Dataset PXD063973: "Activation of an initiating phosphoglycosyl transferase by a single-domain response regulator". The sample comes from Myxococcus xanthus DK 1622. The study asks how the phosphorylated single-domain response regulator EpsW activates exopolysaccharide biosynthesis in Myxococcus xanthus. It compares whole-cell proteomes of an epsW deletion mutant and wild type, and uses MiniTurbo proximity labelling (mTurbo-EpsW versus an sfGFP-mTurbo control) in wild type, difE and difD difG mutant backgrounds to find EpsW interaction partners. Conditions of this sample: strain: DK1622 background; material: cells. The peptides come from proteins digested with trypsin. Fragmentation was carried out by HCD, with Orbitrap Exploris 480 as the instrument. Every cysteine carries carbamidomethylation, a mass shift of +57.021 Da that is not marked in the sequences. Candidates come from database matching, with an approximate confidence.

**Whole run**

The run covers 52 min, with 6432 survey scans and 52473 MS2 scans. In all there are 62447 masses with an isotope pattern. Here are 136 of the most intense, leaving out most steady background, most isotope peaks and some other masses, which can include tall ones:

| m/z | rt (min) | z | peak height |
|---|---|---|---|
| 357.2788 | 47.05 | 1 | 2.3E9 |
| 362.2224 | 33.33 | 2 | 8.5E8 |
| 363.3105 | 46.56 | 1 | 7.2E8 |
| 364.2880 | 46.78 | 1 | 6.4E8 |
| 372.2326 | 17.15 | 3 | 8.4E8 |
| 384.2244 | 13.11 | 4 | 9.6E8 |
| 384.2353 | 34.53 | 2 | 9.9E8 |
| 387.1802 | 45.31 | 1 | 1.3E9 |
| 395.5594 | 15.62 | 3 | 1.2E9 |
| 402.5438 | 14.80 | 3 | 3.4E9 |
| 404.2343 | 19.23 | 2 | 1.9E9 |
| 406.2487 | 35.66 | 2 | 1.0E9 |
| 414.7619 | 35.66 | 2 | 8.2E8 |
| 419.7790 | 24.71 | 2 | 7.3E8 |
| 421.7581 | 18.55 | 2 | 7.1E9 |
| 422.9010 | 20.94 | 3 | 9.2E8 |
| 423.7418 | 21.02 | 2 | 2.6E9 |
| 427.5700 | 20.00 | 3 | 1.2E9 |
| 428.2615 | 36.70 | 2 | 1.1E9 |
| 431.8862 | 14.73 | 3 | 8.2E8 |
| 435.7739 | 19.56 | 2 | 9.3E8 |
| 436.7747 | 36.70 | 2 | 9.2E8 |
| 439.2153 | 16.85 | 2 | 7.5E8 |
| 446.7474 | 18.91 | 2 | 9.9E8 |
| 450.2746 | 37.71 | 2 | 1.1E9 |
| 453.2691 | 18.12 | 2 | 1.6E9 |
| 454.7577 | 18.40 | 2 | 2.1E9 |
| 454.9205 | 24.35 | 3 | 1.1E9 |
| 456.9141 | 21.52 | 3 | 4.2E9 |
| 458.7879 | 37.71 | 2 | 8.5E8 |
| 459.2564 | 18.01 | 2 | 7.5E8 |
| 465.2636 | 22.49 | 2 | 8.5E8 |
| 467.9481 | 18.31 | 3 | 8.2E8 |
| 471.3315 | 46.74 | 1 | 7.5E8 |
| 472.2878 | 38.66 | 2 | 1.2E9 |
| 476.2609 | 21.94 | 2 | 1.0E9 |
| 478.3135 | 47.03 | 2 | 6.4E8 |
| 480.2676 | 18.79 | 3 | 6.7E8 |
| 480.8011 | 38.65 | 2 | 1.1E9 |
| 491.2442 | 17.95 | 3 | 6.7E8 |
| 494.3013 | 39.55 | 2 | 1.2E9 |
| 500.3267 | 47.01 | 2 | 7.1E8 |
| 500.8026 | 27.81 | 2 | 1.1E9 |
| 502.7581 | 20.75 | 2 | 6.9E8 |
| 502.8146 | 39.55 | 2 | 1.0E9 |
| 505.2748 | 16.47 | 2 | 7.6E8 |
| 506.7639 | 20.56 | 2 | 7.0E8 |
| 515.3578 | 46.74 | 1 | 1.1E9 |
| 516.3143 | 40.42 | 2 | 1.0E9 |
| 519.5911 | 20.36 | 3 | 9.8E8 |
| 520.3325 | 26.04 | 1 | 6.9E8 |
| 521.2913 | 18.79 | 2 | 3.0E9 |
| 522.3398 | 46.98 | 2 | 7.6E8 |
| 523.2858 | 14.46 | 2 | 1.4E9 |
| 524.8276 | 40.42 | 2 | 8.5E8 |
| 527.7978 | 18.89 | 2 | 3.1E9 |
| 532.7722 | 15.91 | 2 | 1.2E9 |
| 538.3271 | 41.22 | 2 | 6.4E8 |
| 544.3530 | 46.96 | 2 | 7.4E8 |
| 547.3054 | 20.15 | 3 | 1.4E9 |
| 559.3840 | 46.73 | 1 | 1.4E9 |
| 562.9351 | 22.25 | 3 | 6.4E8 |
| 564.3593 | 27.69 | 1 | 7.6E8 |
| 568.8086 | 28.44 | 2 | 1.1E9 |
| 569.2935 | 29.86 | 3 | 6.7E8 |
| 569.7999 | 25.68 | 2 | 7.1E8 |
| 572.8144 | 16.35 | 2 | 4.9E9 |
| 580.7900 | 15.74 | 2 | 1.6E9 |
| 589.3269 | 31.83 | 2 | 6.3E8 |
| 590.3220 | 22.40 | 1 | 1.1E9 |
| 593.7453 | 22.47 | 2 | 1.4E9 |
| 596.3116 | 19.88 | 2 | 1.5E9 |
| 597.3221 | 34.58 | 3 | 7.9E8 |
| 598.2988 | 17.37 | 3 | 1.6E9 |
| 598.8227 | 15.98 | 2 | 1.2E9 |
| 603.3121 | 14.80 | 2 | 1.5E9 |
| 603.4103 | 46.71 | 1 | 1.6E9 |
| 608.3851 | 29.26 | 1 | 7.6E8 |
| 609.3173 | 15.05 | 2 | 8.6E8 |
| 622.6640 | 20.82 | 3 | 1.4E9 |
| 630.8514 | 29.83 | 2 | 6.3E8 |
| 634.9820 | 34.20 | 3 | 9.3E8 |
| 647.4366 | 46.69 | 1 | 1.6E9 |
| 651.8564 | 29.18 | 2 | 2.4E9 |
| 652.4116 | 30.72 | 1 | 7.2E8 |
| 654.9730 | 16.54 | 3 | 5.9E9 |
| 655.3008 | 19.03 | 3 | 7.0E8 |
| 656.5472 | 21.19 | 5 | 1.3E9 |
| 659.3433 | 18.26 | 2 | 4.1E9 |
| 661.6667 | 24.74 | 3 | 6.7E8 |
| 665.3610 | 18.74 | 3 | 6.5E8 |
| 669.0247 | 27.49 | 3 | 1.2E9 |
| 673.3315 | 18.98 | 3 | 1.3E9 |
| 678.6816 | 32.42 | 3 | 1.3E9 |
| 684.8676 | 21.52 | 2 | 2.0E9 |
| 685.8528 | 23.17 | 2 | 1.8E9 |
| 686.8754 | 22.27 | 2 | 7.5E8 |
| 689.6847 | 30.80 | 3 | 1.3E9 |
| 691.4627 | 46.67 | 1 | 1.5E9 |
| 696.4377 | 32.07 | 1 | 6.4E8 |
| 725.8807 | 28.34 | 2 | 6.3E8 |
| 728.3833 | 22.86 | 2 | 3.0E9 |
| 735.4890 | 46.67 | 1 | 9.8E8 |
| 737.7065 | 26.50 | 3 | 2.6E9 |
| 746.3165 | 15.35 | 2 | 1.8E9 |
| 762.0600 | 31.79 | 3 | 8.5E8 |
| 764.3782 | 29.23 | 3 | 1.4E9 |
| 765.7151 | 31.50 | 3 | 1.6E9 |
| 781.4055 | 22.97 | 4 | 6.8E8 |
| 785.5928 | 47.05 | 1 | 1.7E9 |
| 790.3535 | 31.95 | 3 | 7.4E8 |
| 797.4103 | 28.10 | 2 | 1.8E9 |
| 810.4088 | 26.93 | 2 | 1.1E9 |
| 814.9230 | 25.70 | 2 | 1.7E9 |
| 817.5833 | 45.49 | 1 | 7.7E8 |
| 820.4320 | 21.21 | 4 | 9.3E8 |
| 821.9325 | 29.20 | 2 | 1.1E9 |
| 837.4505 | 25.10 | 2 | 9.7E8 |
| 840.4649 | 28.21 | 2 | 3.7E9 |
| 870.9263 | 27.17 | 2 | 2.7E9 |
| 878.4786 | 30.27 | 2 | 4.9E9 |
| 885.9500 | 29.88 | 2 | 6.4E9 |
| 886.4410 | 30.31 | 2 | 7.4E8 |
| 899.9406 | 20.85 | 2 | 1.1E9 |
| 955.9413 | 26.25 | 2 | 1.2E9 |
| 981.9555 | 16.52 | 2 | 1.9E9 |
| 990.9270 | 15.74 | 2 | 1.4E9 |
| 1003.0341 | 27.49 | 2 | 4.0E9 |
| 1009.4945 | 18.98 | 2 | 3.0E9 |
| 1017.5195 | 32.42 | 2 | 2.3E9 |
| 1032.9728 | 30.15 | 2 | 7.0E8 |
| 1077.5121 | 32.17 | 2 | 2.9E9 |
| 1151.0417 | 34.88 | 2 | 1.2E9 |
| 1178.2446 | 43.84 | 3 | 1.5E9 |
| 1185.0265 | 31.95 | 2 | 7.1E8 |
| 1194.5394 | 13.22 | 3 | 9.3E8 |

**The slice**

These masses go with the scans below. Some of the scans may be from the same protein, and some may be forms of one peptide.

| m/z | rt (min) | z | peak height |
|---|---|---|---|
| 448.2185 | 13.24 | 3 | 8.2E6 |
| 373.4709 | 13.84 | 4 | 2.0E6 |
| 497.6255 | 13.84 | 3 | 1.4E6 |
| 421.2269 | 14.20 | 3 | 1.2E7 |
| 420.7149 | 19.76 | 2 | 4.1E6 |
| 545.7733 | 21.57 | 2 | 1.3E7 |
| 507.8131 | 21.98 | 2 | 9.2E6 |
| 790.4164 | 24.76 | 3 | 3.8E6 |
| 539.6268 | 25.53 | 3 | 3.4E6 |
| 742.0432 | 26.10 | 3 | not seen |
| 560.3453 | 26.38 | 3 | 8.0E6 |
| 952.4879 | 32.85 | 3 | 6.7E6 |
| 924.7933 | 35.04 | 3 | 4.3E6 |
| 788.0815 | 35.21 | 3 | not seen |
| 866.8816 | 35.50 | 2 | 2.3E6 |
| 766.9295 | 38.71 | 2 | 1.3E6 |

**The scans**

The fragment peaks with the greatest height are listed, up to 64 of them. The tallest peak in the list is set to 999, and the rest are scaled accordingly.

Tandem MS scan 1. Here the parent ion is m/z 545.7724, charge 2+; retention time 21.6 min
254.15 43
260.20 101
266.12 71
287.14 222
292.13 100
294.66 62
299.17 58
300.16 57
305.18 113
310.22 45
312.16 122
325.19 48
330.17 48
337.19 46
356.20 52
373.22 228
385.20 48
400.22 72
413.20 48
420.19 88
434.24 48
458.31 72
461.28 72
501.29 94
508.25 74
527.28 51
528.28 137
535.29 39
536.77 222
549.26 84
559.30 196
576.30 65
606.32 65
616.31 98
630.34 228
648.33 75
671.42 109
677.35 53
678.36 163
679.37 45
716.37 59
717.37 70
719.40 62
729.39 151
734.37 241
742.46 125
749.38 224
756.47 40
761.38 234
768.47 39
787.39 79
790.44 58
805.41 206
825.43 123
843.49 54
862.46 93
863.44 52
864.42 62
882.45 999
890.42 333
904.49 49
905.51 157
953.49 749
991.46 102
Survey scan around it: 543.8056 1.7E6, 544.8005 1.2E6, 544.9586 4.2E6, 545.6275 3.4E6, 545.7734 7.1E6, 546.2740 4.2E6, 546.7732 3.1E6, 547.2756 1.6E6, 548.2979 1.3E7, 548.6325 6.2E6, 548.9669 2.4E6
Assignment: VTEMAWPTR
Confidence in the match: secure
Protein: Alcohol dehydrogenase, iron-containing (MXAN_5629, Q1D0Q5)
Fragment matches:
ion	m/z
b3-H2O	312.16
b3	330.17
y3-NH3	356.20
y3	373.22
y4	559.30
y5	630.34
y6	761.38
y7	890.42
y8	991.46

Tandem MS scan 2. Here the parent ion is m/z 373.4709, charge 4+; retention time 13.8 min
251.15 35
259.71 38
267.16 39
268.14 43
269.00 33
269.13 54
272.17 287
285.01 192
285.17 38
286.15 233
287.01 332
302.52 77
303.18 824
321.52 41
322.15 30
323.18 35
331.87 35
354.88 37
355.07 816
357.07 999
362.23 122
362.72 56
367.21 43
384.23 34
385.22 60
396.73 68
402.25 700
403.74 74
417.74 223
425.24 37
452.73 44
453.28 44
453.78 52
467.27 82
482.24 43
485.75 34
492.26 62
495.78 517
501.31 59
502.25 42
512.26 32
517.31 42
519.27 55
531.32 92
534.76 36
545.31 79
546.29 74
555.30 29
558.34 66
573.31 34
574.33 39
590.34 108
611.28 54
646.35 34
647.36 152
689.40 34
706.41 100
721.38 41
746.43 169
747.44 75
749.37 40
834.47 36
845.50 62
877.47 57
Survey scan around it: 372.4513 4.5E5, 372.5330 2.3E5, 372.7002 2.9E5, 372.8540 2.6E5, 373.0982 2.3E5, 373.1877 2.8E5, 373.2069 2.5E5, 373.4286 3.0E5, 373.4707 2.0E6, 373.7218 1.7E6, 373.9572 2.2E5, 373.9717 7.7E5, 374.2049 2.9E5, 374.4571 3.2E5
Assignment: IMVKPHQVGVVQR
Confidence in the match: secure
Protein: RNA polymerase-associated protein RapA (MXAN_0737, Q1DEC0)
Fragment matches:
ion	m/z
y2-H2O	285.17
y2-NH3	286.15
y2	303.18
y3-NH3	385.22
y3	402.25
b7 2+	417.74
b8 2+	467.27
b9 2+	495.78
y4	501.31
int(PHQVG)	519.27
b10 2+	545.31
y5	558.34
y10 2+	574.33
y12 2+	689.40
b6	706.41
b7	834.47

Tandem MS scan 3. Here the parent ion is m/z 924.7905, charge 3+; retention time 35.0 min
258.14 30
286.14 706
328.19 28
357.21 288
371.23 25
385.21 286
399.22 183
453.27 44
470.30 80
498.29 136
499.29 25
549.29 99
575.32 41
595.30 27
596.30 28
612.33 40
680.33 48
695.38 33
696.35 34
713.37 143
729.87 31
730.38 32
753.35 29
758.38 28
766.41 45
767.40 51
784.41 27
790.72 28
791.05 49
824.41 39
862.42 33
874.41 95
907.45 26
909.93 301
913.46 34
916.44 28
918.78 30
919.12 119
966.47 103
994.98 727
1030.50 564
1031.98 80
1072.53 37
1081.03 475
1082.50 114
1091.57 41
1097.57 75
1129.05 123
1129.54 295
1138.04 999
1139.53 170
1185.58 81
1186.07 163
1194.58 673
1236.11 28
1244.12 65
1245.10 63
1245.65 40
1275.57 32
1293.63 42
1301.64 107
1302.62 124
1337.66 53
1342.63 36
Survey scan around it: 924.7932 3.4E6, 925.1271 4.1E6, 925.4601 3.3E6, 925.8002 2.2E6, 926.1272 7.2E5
Assignment: VADVLNTAGLACEVFDRVEPNPTER
Confidence in the match: secure
Protein: Alcohol dehydrogenase, iron-containing (MXAN_5629, Q1D0Q5)
Fragment matches:
ion	m/z
a3	258.14
b3	286.14
int(DVL)	328.19
a4	357.21
b4	385.21
int(ADVL)	399.22
a5	470.30
b5	498.29
y9 2+	549.29
b6-NH3	595.30
b6	612.33
y11 2+	680.33
b7-H2O	695.38
b7-NH3	696.35
y6	713.37
y12 2+	729.87
b8-H2O	766.41
b8-NH3	767.40
b8	784.41
b9-NH3	824.41
y14 2+	874.41
b17-H2O 2+	907.45
y15 2+	909.93
precursor-H2O 3+	918.78
precursor-NH3 3+	919.12
y16 2+	966.47
y17 2+	994.98
b19 2+	1030.50
y19 2+	1081.03
y9	1097.57
y20-H2O 2+	1129.05
y20-NH3 2+	1129.54
y20 2+	1138.04
b12	1185.58
y21-NH3 2+	1186.07
y21 2+	1194.58
y22 2+	1244.12
y23 2+	1301.64
y11-NH3	1342.63

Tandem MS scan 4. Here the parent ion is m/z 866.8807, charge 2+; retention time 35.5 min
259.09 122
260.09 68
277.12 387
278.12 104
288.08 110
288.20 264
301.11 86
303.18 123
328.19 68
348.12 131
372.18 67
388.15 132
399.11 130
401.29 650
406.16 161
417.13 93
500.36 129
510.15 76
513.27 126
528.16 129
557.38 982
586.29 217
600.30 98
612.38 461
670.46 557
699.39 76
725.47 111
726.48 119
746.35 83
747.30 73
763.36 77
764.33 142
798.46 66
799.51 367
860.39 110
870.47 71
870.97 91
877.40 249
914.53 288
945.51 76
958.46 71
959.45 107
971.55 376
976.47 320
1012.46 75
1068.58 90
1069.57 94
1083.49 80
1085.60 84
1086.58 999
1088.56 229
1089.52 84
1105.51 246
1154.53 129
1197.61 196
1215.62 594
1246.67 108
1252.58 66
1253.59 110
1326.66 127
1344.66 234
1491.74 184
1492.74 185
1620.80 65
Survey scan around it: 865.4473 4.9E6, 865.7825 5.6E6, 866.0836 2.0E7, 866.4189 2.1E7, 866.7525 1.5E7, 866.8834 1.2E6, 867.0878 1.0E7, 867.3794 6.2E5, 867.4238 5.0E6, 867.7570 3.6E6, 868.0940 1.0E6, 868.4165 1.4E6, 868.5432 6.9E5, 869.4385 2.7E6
Assignment: TDMMVAAMEGAMAFQK via the M+1 peak
Confidence in the match: favoured
Protein: Alcohol dehydrogenase, iron-containing (MXAN_5629, Q1D0Q5), if the peptide is right
Fragment matches:
ion	m/z
b3	348.12
y9	1012.46
y10	1083.49
y11	1154.53
y12	1253.59

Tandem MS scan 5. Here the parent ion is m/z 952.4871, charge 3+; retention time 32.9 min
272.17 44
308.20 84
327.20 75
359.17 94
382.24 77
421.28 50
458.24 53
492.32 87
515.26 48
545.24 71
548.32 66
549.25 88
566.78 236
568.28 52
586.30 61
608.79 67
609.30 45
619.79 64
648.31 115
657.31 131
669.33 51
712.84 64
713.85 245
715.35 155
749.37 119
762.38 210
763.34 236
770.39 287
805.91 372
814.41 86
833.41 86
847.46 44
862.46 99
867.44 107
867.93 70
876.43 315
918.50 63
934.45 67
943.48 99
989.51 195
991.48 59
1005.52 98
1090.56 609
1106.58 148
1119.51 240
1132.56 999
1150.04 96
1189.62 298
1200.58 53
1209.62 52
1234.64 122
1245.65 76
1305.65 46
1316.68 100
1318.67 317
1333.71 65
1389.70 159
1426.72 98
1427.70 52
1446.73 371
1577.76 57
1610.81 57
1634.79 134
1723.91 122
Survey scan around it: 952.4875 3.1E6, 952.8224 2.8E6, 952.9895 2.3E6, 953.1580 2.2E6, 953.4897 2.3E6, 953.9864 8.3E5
Assignment: GGDQYVRDDLPPLIAIPTTAGTGSEVGR
Confidence in the match: probable
Protein: Alcohol dehydrogenase, iron-containing (MXAN_5629, Q1D0Q5)
Fragment matches:
ion	m/z
int(LPP)	308.20
int(LPPL)	421.28
int(PPLIA)	492.32
y12 2+	566.78
y6-H2O	586.30
b11 2+	608.79
b12-H2O 2+	648.31
b12 2+	657.31
b13 2+	713.85
y8	762.38
b14 2+	770.39
b15 2+	805.91
y9	833.41
b16 2+	862.46
y10	934.45
b10	1119.51
y12	1132.56
b24-H2O 2+	1189.62
y13	1245.65
y14	1316.68
b13	1426.72
b15	1610.81
b16	1723.91
Likely interfering peptide: VSPEDVQHVVYGNVVQTSADAIYLPR, 3+, precursor 952.82. Ions: y2 272.17, y4 548.32, y7 847.46, b9 991.48, b10 1090.56, y10 1106.58, y11 1234.64, y12 1333.71

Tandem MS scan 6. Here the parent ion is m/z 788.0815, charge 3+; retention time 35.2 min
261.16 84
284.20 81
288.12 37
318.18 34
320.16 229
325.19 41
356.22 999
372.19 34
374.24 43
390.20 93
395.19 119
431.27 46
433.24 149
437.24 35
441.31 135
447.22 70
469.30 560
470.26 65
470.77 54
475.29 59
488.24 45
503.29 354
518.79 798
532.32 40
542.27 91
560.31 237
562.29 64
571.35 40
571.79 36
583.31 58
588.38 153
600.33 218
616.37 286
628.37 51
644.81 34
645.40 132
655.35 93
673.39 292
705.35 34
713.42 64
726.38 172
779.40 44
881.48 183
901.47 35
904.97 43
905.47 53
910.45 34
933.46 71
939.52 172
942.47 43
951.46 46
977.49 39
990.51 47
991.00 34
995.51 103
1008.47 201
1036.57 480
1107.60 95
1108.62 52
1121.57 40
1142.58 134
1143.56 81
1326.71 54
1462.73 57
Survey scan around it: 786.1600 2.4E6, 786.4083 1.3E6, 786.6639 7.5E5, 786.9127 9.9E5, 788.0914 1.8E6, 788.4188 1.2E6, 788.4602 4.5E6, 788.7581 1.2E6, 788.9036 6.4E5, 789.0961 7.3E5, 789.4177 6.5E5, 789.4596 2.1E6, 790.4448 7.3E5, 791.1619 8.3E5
Assignment: SLTGELPPAEFIAPPELPPSTAK
Confidence in the match: probable
Protein: Cytochrome c peroxidase (MXAN_5562, Q1D0X2)
Fragment matches:
ion	m/z
int(TGE)	288.12
int(EFI-H2O)	372.19
int(EFI)	390.20
int(PPAE)	395.19
int(ELPP)	437.24
y9 2+	470.26
b5	488.24
y5	503.29
y10 2+	518.79
b6-H2O	583.31
y6	600.33
int(PPAEFI)	655.35
y7	713.42
y17 2+	881.48
y9	939.52
b10-H2O	977.49
b10	995.51
y10	1036.57
y11	1107.60
b11	1142.58
b13	1326.71

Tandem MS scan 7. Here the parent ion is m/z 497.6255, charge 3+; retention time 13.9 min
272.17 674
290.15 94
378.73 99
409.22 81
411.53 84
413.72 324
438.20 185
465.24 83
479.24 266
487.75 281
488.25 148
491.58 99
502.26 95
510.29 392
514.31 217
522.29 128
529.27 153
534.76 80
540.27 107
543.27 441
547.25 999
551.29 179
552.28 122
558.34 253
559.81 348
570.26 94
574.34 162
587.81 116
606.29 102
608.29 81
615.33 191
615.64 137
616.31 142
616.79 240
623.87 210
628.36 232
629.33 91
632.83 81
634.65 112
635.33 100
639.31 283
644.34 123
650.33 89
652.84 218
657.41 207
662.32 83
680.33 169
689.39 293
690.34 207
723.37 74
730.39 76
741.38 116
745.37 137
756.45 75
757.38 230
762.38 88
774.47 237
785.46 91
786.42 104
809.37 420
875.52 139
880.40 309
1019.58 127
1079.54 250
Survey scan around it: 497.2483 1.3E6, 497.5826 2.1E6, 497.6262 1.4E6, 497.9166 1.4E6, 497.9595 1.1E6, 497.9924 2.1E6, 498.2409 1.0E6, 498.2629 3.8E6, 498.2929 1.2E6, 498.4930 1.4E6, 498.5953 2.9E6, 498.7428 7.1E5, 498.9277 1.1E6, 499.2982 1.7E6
Same neutral mass as scan 2, in a different charge state and at about the same time. The peaks in common include that scan's y5, y10 2+ and y12 2+.
Assignment: IMVKPHQVGVVQR
Confidence in the match: probable
Protein: RNA polymerase-associated protein RapA (MXAN_0737, Q1DEC0)
Fragment matches:
ion	m/z
y9 2+	510.29
y5	558.34
y10 2+	574.34
y11 2+	623.87
y6	657.41
y12 2+	689.39
y7	785.46
y9	1019.58
Likely interfering peptide: LAEELGM[Oxidation]SK, 2+, precursor 497.25. Ions: y5 551.29, y6 680.33, y7 809.37, y8 880.40

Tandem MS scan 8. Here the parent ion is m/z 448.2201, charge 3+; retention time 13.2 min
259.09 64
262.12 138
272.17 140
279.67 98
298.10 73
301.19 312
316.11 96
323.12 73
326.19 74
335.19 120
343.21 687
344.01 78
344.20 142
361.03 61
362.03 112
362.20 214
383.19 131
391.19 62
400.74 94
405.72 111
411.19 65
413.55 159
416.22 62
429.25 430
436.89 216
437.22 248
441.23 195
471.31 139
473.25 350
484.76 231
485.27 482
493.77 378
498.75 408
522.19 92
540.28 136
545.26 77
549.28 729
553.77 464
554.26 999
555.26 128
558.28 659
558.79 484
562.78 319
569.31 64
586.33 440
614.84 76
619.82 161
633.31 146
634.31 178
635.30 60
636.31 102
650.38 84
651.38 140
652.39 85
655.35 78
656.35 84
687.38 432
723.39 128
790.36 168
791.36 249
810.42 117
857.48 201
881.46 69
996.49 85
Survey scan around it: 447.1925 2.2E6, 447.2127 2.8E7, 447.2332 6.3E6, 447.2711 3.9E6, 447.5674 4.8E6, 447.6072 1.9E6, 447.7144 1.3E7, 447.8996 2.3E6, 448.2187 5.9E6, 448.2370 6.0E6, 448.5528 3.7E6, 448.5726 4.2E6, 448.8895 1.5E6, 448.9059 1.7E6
Assignment: AFQDASHLSNPR
Confidence in the match: secure
Protein: Alcohol dehydrogenase, iron-containing (MXAN_5629, Q1D0Q5)
Fragment matches:
ion	m/z
y2	272.17
y6 2+	362.20
y7 2+	405.72
y8 2+	441.23
y4	473.25
y9 2+	498.75
y10-H2O 2+	553.77
y10-NH3 2+	554.26
y10 2+	562.78
y5-NH3	569.31
y5	586.33
y11 2+	636.31
y6	723.39
y7	810.42
y8	881.46
y9	996.49

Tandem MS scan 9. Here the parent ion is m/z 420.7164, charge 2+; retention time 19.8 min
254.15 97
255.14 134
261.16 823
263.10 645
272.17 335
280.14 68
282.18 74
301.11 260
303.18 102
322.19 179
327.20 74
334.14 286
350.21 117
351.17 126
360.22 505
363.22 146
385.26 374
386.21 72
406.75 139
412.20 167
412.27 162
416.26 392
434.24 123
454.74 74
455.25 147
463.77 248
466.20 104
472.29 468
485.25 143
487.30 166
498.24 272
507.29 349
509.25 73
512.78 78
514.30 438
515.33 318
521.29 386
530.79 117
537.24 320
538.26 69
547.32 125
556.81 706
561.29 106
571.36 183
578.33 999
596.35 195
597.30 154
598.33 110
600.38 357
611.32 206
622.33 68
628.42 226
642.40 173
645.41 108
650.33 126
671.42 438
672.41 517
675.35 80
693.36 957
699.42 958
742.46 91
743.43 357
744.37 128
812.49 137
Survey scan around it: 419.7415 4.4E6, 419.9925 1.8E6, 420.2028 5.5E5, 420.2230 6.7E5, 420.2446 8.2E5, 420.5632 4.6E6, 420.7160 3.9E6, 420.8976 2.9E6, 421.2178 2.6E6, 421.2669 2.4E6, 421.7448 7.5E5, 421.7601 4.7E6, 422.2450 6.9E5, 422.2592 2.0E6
Assignment: FDAFVGGK
Confidence in the match: secure
Protein: Cytochrome c peroxidase (MXAN_5562, Q1D0X2)
Fragment matches:
ion	m/z
y5 2+	254.15
y3	261.16
b2	263.10
b3	334.14
y4	360.22
precursor-NH3 2+	412.20
y5	507.29
y6	578.33
y7-H2O	675.35
y7	693.36
Likely interfering peptide: FADNLGKELPR, 3+, precursor 420.56. Ions: y2 272.17, y3 385.26, y4 514.30, y5 642.40, y6 699.42, y7 812.49

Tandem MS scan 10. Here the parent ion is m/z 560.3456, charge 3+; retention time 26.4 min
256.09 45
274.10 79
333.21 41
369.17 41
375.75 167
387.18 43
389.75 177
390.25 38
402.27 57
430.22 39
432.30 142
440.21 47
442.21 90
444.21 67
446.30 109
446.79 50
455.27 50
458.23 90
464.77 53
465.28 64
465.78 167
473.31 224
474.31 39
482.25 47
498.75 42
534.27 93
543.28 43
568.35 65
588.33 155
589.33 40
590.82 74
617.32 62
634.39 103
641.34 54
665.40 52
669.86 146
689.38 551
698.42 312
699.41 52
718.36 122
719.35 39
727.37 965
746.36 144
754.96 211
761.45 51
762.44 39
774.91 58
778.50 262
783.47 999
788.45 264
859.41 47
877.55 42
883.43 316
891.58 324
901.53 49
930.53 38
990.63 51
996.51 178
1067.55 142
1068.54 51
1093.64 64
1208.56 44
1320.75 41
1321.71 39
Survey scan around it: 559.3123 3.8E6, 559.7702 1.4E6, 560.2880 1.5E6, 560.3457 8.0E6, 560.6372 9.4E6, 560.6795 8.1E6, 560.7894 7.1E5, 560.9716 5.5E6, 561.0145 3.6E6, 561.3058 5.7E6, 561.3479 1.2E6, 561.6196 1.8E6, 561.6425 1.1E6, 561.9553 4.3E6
Assignment: LGIQRPLLVTDAGVVK
Confidence in the match: secure
Protein: Alcohol dehydrogenase, iron-containing (MXAN_5629, Q1D0Q5)
Fragment matches:
ion	m/z
b6 2+	333.21
int(VTDA)	387.18
b7 2+	389.75
y4	402.27
b8 2+	446.30
y5	473.31
b5	568.35
y6	588.33
y12 2+	634.39
b6	665.40
y7	689.38
y13 2+	698.42
y14 2+	754.96
b7	778.50
y15 2+	783.47
y8	788.45
b8	891.58
y9	901.53

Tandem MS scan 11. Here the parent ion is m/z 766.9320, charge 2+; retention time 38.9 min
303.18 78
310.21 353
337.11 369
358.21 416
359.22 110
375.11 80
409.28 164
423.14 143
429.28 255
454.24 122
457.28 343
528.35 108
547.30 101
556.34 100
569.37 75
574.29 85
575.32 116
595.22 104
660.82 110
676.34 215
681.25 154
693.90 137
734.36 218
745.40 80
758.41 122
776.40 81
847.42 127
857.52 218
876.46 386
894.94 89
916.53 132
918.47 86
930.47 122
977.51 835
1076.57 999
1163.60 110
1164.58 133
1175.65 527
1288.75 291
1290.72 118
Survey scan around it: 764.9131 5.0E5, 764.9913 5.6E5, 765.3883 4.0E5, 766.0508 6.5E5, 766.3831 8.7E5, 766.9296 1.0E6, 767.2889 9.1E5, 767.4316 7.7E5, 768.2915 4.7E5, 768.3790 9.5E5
Assignment: FPLVVTSLEMLQR
Confidence in the match: secure
Protein: RNA polymerase-associated protein RapA (MXAN_0737, Q1DEC0)
Fragment matches:
ion	m/z
y2	303.18
int(PLV)	310.21
b3	358.21
int(PLVV)	409.28
a4	429.28
b4	457.28
y4	547.30
y5	676.34
precursor-NH3 2+	758.41
b8	857.52
y7	876.46
y8	977.51
y9	1076.57
y10	1175.65
y11	1288.75

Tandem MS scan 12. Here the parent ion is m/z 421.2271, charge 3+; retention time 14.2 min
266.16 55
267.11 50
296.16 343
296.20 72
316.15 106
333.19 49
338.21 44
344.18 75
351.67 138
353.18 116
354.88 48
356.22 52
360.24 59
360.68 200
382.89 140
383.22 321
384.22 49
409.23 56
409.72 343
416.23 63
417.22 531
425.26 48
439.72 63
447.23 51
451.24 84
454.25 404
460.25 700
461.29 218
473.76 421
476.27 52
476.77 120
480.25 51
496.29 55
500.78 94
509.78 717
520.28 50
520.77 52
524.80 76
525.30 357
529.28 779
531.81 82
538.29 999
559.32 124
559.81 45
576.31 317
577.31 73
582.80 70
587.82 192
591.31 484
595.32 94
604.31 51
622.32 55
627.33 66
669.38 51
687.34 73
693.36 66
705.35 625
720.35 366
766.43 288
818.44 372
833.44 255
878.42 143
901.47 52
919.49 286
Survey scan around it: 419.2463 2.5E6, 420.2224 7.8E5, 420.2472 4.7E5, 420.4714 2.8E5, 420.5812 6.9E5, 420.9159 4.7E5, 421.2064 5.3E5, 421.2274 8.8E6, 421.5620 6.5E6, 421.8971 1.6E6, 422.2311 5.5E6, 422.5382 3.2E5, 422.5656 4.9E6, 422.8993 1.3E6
Assignment: SGVVTLEDTGRK
Confidence in the match: probable
Protein: Alcohol dehydrogenase, iron-containing (MXAN_5629, Q1D0Q5)
Fragment matches:
ion	m/z
y6-H2O 2+	344.18
y6 2+	353.18
y3	360.24
y7 2+	409.72
y8-H2O 2+	451.24
y8 2+	460.25
y4	461.29
y9-H2O 2+	500.78
y9 2+	509.78
y10 2+	559.32
y5	576.31
y11 2+	587.82
y6-H2O	687.34
y6	705.35
y7	818.44
y8-H2O	901.47
y8	919.49
Likely interfering peptide: SVELLEHAHAR, 3+, precursor 421.23. Ions: y3 383.22, y4 454.25, y5 591.31, y6 720.35, y7 833.44

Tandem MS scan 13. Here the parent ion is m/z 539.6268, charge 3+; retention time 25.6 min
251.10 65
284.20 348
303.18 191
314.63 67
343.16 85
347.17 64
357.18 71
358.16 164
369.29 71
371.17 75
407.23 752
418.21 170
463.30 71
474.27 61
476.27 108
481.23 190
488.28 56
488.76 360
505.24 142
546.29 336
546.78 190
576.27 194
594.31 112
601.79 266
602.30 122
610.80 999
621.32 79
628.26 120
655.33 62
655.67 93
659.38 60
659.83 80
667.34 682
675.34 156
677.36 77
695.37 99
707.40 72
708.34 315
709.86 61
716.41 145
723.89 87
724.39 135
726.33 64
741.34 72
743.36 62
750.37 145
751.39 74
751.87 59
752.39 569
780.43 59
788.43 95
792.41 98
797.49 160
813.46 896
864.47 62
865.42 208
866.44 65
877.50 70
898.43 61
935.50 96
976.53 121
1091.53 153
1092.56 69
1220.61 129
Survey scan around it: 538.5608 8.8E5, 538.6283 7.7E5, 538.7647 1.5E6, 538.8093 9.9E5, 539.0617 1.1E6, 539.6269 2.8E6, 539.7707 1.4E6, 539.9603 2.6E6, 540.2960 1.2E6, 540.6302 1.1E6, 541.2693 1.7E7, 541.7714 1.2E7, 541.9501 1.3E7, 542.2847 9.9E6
Assignment: LGLIEDYPGLKDAGR
Confidence in the match: secure
Protein: Cytochrome c peroxidase (MXAN_5562, Q1D0X2)
Fragment matches:
ion	m/z
b3	284.20
y3	303.18
int(IED)	358.16
y8 2+	407.23
y4	418.21
y9 2+	488.76
y10 2+	546.29
y11-H2O 2+	601.79
y11 2+	610.80
y6	659.38
y12 2+	667.34
y7	716.41
y13 2+	723.89
y13 2+ isotope	724.39
y14 2+	752.39
y8	813.46
y9	976.53
y10	1091.53
y11	1220.61

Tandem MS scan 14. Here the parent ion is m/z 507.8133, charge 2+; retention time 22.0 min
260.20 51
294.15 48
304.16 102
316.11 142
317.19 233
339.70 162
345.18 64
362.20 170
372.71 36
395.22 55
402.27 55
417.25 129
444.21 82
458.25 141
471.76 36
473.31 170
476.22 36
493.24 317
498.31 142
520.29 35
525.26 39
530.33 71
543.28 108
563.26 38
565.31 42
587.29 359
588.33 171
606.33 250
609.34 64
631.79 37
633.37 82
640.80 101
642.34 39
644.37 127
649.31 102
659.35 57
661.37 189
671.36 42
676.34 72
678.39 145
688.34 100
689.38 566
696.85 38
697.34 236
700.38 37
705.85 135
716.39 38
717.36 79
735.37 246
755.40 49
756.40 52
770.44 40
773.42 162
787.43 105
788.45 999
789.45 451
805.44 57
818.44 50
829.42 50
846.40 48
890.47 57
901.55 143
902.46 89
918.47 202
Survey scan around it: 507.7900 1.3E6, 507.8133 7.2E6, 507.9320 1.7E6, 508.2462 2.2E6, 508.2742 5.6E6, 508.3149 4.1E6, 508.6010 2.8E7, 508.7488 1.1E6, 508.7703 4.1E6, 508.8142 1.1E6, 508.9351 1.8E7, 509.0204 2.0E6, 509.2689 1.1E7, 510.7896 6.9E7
Compared with scan 10, this peptide measures about 664.40 Da lighter. Shared peaks include scan 10's y4, y5, y6, y7 and y8.
Assignment: LLVTDAGVVK
Confidence in the match: secure
Protein: Alcohol dehydrogenase, iron-containing (MXAN_5629, Q1D0Q5)
Fragment matches:
ion	m/z
y4	402.27
y5	473.31
y6	588.33
y7	689.38
y8-H2O	770.44
y8	788.45

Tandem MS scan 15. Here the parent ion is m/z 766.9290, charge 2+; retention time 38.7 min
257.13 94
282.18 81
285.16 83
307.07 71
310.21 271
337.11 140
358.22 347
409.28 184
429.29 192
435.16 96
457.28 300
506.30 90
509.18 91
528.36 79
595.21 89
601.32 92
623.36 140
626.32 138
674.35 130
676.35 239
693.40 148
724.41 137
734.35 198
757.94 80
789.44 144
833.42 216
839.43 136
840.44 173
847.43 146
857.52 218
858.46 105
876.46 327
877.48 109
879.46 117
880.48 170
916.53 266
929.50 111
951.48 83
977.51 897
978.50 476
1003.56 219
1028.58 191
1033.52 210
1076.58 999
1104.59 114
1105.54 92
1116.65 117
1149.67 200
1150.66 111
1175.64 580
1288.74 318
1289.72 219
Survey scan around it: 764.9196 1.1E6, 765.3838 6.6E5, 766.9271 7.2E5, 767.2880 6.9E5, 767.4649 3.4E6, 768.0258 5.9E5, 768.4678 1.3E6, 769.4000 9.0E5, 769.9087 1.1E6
Same precursor as scan 11 and at about the same time. The peaks in common include scan 11's b4, b8, y5, y7, y8, y9, y10 and y11.
Assignment: FPLVVTSLEMLQR
Confidence in the match: secure
Protein: RNA polymerase-associated protein RapA (MXAN_0737, Q1DEC0)
Fragment matches:
ion	m/z
int(PLV)	310.21
b3	358.22
int(PLVV)	409.28
a4	429.29
b4	457.28
y5	676.35
y12 2+	693.40
precursor-H2O 2+	757.94
y6	789.44
b8	857.52
y7-H2O	858.46
y7	876.46
y8	977.51
y9	1076.58
y10	1175.64
y11	1288.74

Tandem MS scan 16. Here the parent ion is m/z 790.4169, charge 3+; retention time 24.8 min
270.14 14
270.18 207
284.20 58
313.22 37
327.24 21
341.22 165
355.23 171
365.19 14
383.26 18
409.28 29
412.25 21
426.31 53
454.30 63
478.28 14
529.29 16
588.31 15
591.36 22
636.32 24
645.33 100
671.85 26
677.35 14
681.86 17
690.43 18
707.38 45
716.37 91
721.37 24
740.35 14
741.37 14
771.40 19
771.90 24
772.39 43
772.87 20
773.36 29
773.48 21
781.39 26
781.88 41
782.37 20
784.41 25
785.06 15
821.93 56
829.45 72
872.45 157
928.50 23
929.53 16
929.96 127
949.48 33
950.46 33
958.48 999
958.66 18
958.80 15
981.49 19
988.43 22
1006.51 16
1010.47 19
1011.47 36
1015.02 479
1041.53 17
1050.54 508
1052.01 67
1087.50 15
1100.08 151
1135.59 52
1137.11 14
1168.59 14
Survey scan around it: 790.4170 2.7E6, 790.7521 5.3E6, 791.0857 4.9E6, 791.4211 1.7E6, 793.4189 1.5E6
Assignment: VAVALGDTTQAREEVLAGNAIDR
Confidence in the match: secure
Protein: Alcohol dehydrogenase, iron-containing (MXAN_5629, Q1D0Q5)
Fragment matches:
ion	m/z
b3	270.18
int(VAL)	284.20
a4	313.22
b4	341.22
int(AVAL)	355.23
a5	426.31
b5	454.30
y10 2+	529.29
y5	588.31
y6	645.33
y12 2+	671.85
y13 2+	707.38
y7	716.37
b14 2+	721.37
y14 2+	771.40
y14 2+ isotope	771.90
precursor-H2O 3+	784.41
y15 2+	821.93
y8	829.45
y16 2+	872.45
y17 2+	929.96
y18-H2O 2+	949.48
y18 2+	958.48
y19-NH3 2+	1006.51
y19 2+	1015.02
y20-H2O 2+	1041.53
y20 2+	1050.54
y21 2+	1100.08
y22 2+	1135.59
y11-H2O	1168.59

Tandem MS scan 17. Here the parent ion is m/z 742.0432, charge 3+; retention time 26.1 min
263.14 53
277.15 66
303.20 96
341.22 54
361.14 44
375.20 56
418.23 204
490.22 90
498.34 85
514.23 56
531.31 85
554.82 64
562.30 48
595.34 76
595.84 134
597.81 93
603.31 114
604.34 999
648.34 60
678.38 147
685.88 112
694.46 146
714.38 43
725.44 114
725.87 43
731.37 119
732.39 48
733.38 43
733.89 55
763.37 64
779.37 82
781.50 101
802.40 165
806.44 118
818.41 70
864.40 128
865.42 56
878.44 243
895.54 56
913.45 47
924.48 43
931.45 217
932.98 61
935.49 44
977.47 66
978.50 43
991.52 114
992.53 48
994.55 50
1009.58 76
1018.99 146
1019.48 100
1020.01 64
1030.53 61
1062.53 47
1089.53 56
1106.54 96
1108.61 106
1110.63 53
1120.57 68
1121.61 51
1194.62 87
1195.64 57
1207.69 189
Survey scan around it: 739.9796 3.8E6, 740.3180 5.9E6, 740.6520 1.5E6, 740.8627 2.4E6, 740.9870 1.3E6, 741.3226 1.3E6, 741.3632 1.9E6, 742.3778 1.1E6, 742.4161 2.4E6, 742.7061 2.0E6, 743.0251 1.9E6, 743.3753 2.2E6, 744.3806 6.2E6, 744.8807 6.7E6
Assignment: LSLGHQGLSTEAVEAQLDAER
Confidence in the match: secure
Protein: RNA polymerase-associated protein RapA (MXAN_0737, Q1DEC0)
Fragment matches:
ion	m/z
y3	375.20
y4	490.22
b11 2+	562.30
b12 2+	597.81
y5	603.31
y6	731.37
y7	802.40
b8	806.44
y8-H2O	913.45
y8	931.45
b10	994.55
y9	1030.53
b11-NH3	1106.54
b12	1194.62
Likely interfering peptide: IYPTNNSPVPIIR, 2+, precursor 742.41. Ions: b2 277.15, y4 498.34, y6 694.46, y7 781.50, y8 895.54, y9 1009.58, y10 1110.63, y11 1207.69

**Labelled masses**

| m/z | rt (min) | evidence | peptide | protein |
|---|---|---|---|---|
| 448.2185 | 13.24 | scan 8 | AFQDASHLSNPR | Alcohol dehydrogenase, iron-containing (Q1D0Q5) |
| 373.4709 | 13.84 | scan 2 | IMVKPHQVGVVQR | RNA polymerase-associated protein RapA (Q1DEC0) |
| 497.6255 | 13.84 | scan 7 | IMVKPHQVGVVQR | RNA polymerase-associated protein RapA (Q1DEC0) |
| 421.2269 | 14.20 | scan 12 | SGVVTLEDTGRK | Alcohol dehydrogenase, iron-containing (Q1D0Q5) |
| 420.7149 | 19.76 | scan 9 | FDAFVGGK | Cytochrome c peroxidase (Q1D0X2) |
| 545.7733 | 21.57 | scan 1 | VTEMAWPTR | Alcohol dehydrogenase, iron-containing (Q1D0Q5) |
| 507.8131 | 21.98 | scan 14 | LLVTDAGVVK | Alcohol dehydrogenase, iron-containing (Q1D0Q5) |
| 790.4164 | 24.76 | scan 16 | VAVALGDTTQAREEVLAGNAIDR | Alcohol dehydrogenase, iron-containing (Q1D0Q5) |
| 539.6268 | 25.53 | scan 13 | LGLIEDYPGLKDAGR | Cytochrome c peroxidase (Q1D0X2) |
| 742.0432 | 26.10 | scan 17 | LSLGHQGLSTEAVEAQLDAER | RNA polymerase-associated protein RapA (Q1DEC0) |
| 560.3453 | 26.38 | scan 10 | LGIQRPLLVTDAGVVK | Alcohol dehydrogenase, iron-containing (Q1D0Q5) |
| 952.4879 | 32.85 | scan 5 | GGDQYVRDDLPPLIAIPTTAGTGSEVGR | Alcohol dehydrogenase, iron-containing (Q1D0Q5) |
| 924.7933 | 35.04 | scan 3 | VADVLNTAGLACEVFDRVEPNPTER | Alcohol dehydrogenase, iron-containing (Q1D0Q5) |
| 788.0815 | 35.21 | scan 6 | SLTGELPPAEFIAPPELPPSTAK | Cytochrome c peroxidase (Q1D0X2) |
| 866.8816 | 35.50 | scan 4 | TDMMVAAMEGAMAFQK via the M+1 peak (uncertain) | Alcohol dehydrogenase, iron-containing (Q1D0Q5), if the peptide is right |
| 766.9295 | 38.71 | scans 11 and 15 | FPLVVTSLEMLQR | RNA polymerase-associated protein RapA (Q1DEC0) |

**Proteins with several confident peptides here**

- Scans 1, 3, 5, 8, 10, 12, 14 and 16: 8 peptides of Alcohol dehydrogenase, iron-containing (MXAN_5629, Q1D0Q5). These scans cover residues 12-20, 38-53, 60-84, 134-173, 315-337 and 368-379 of its 394 residues. Scan 4 may belong here too.
- Scans 2, 7, 11, 15 and 17: 3 peptides of RNA polymerase-associated protein RapA (MXAN_0737, Q1DEC0). These scans cover residues 160-172, 259-271 and 975-995 of its 1022 residues.
- Scans 6, 9 and 13: 3 peptides of Cytochrome c peroxidase (MXAN_5562, Q1D0X2). These scans cover residues 216-223, 260-274 and 340-362 of its 369 residues.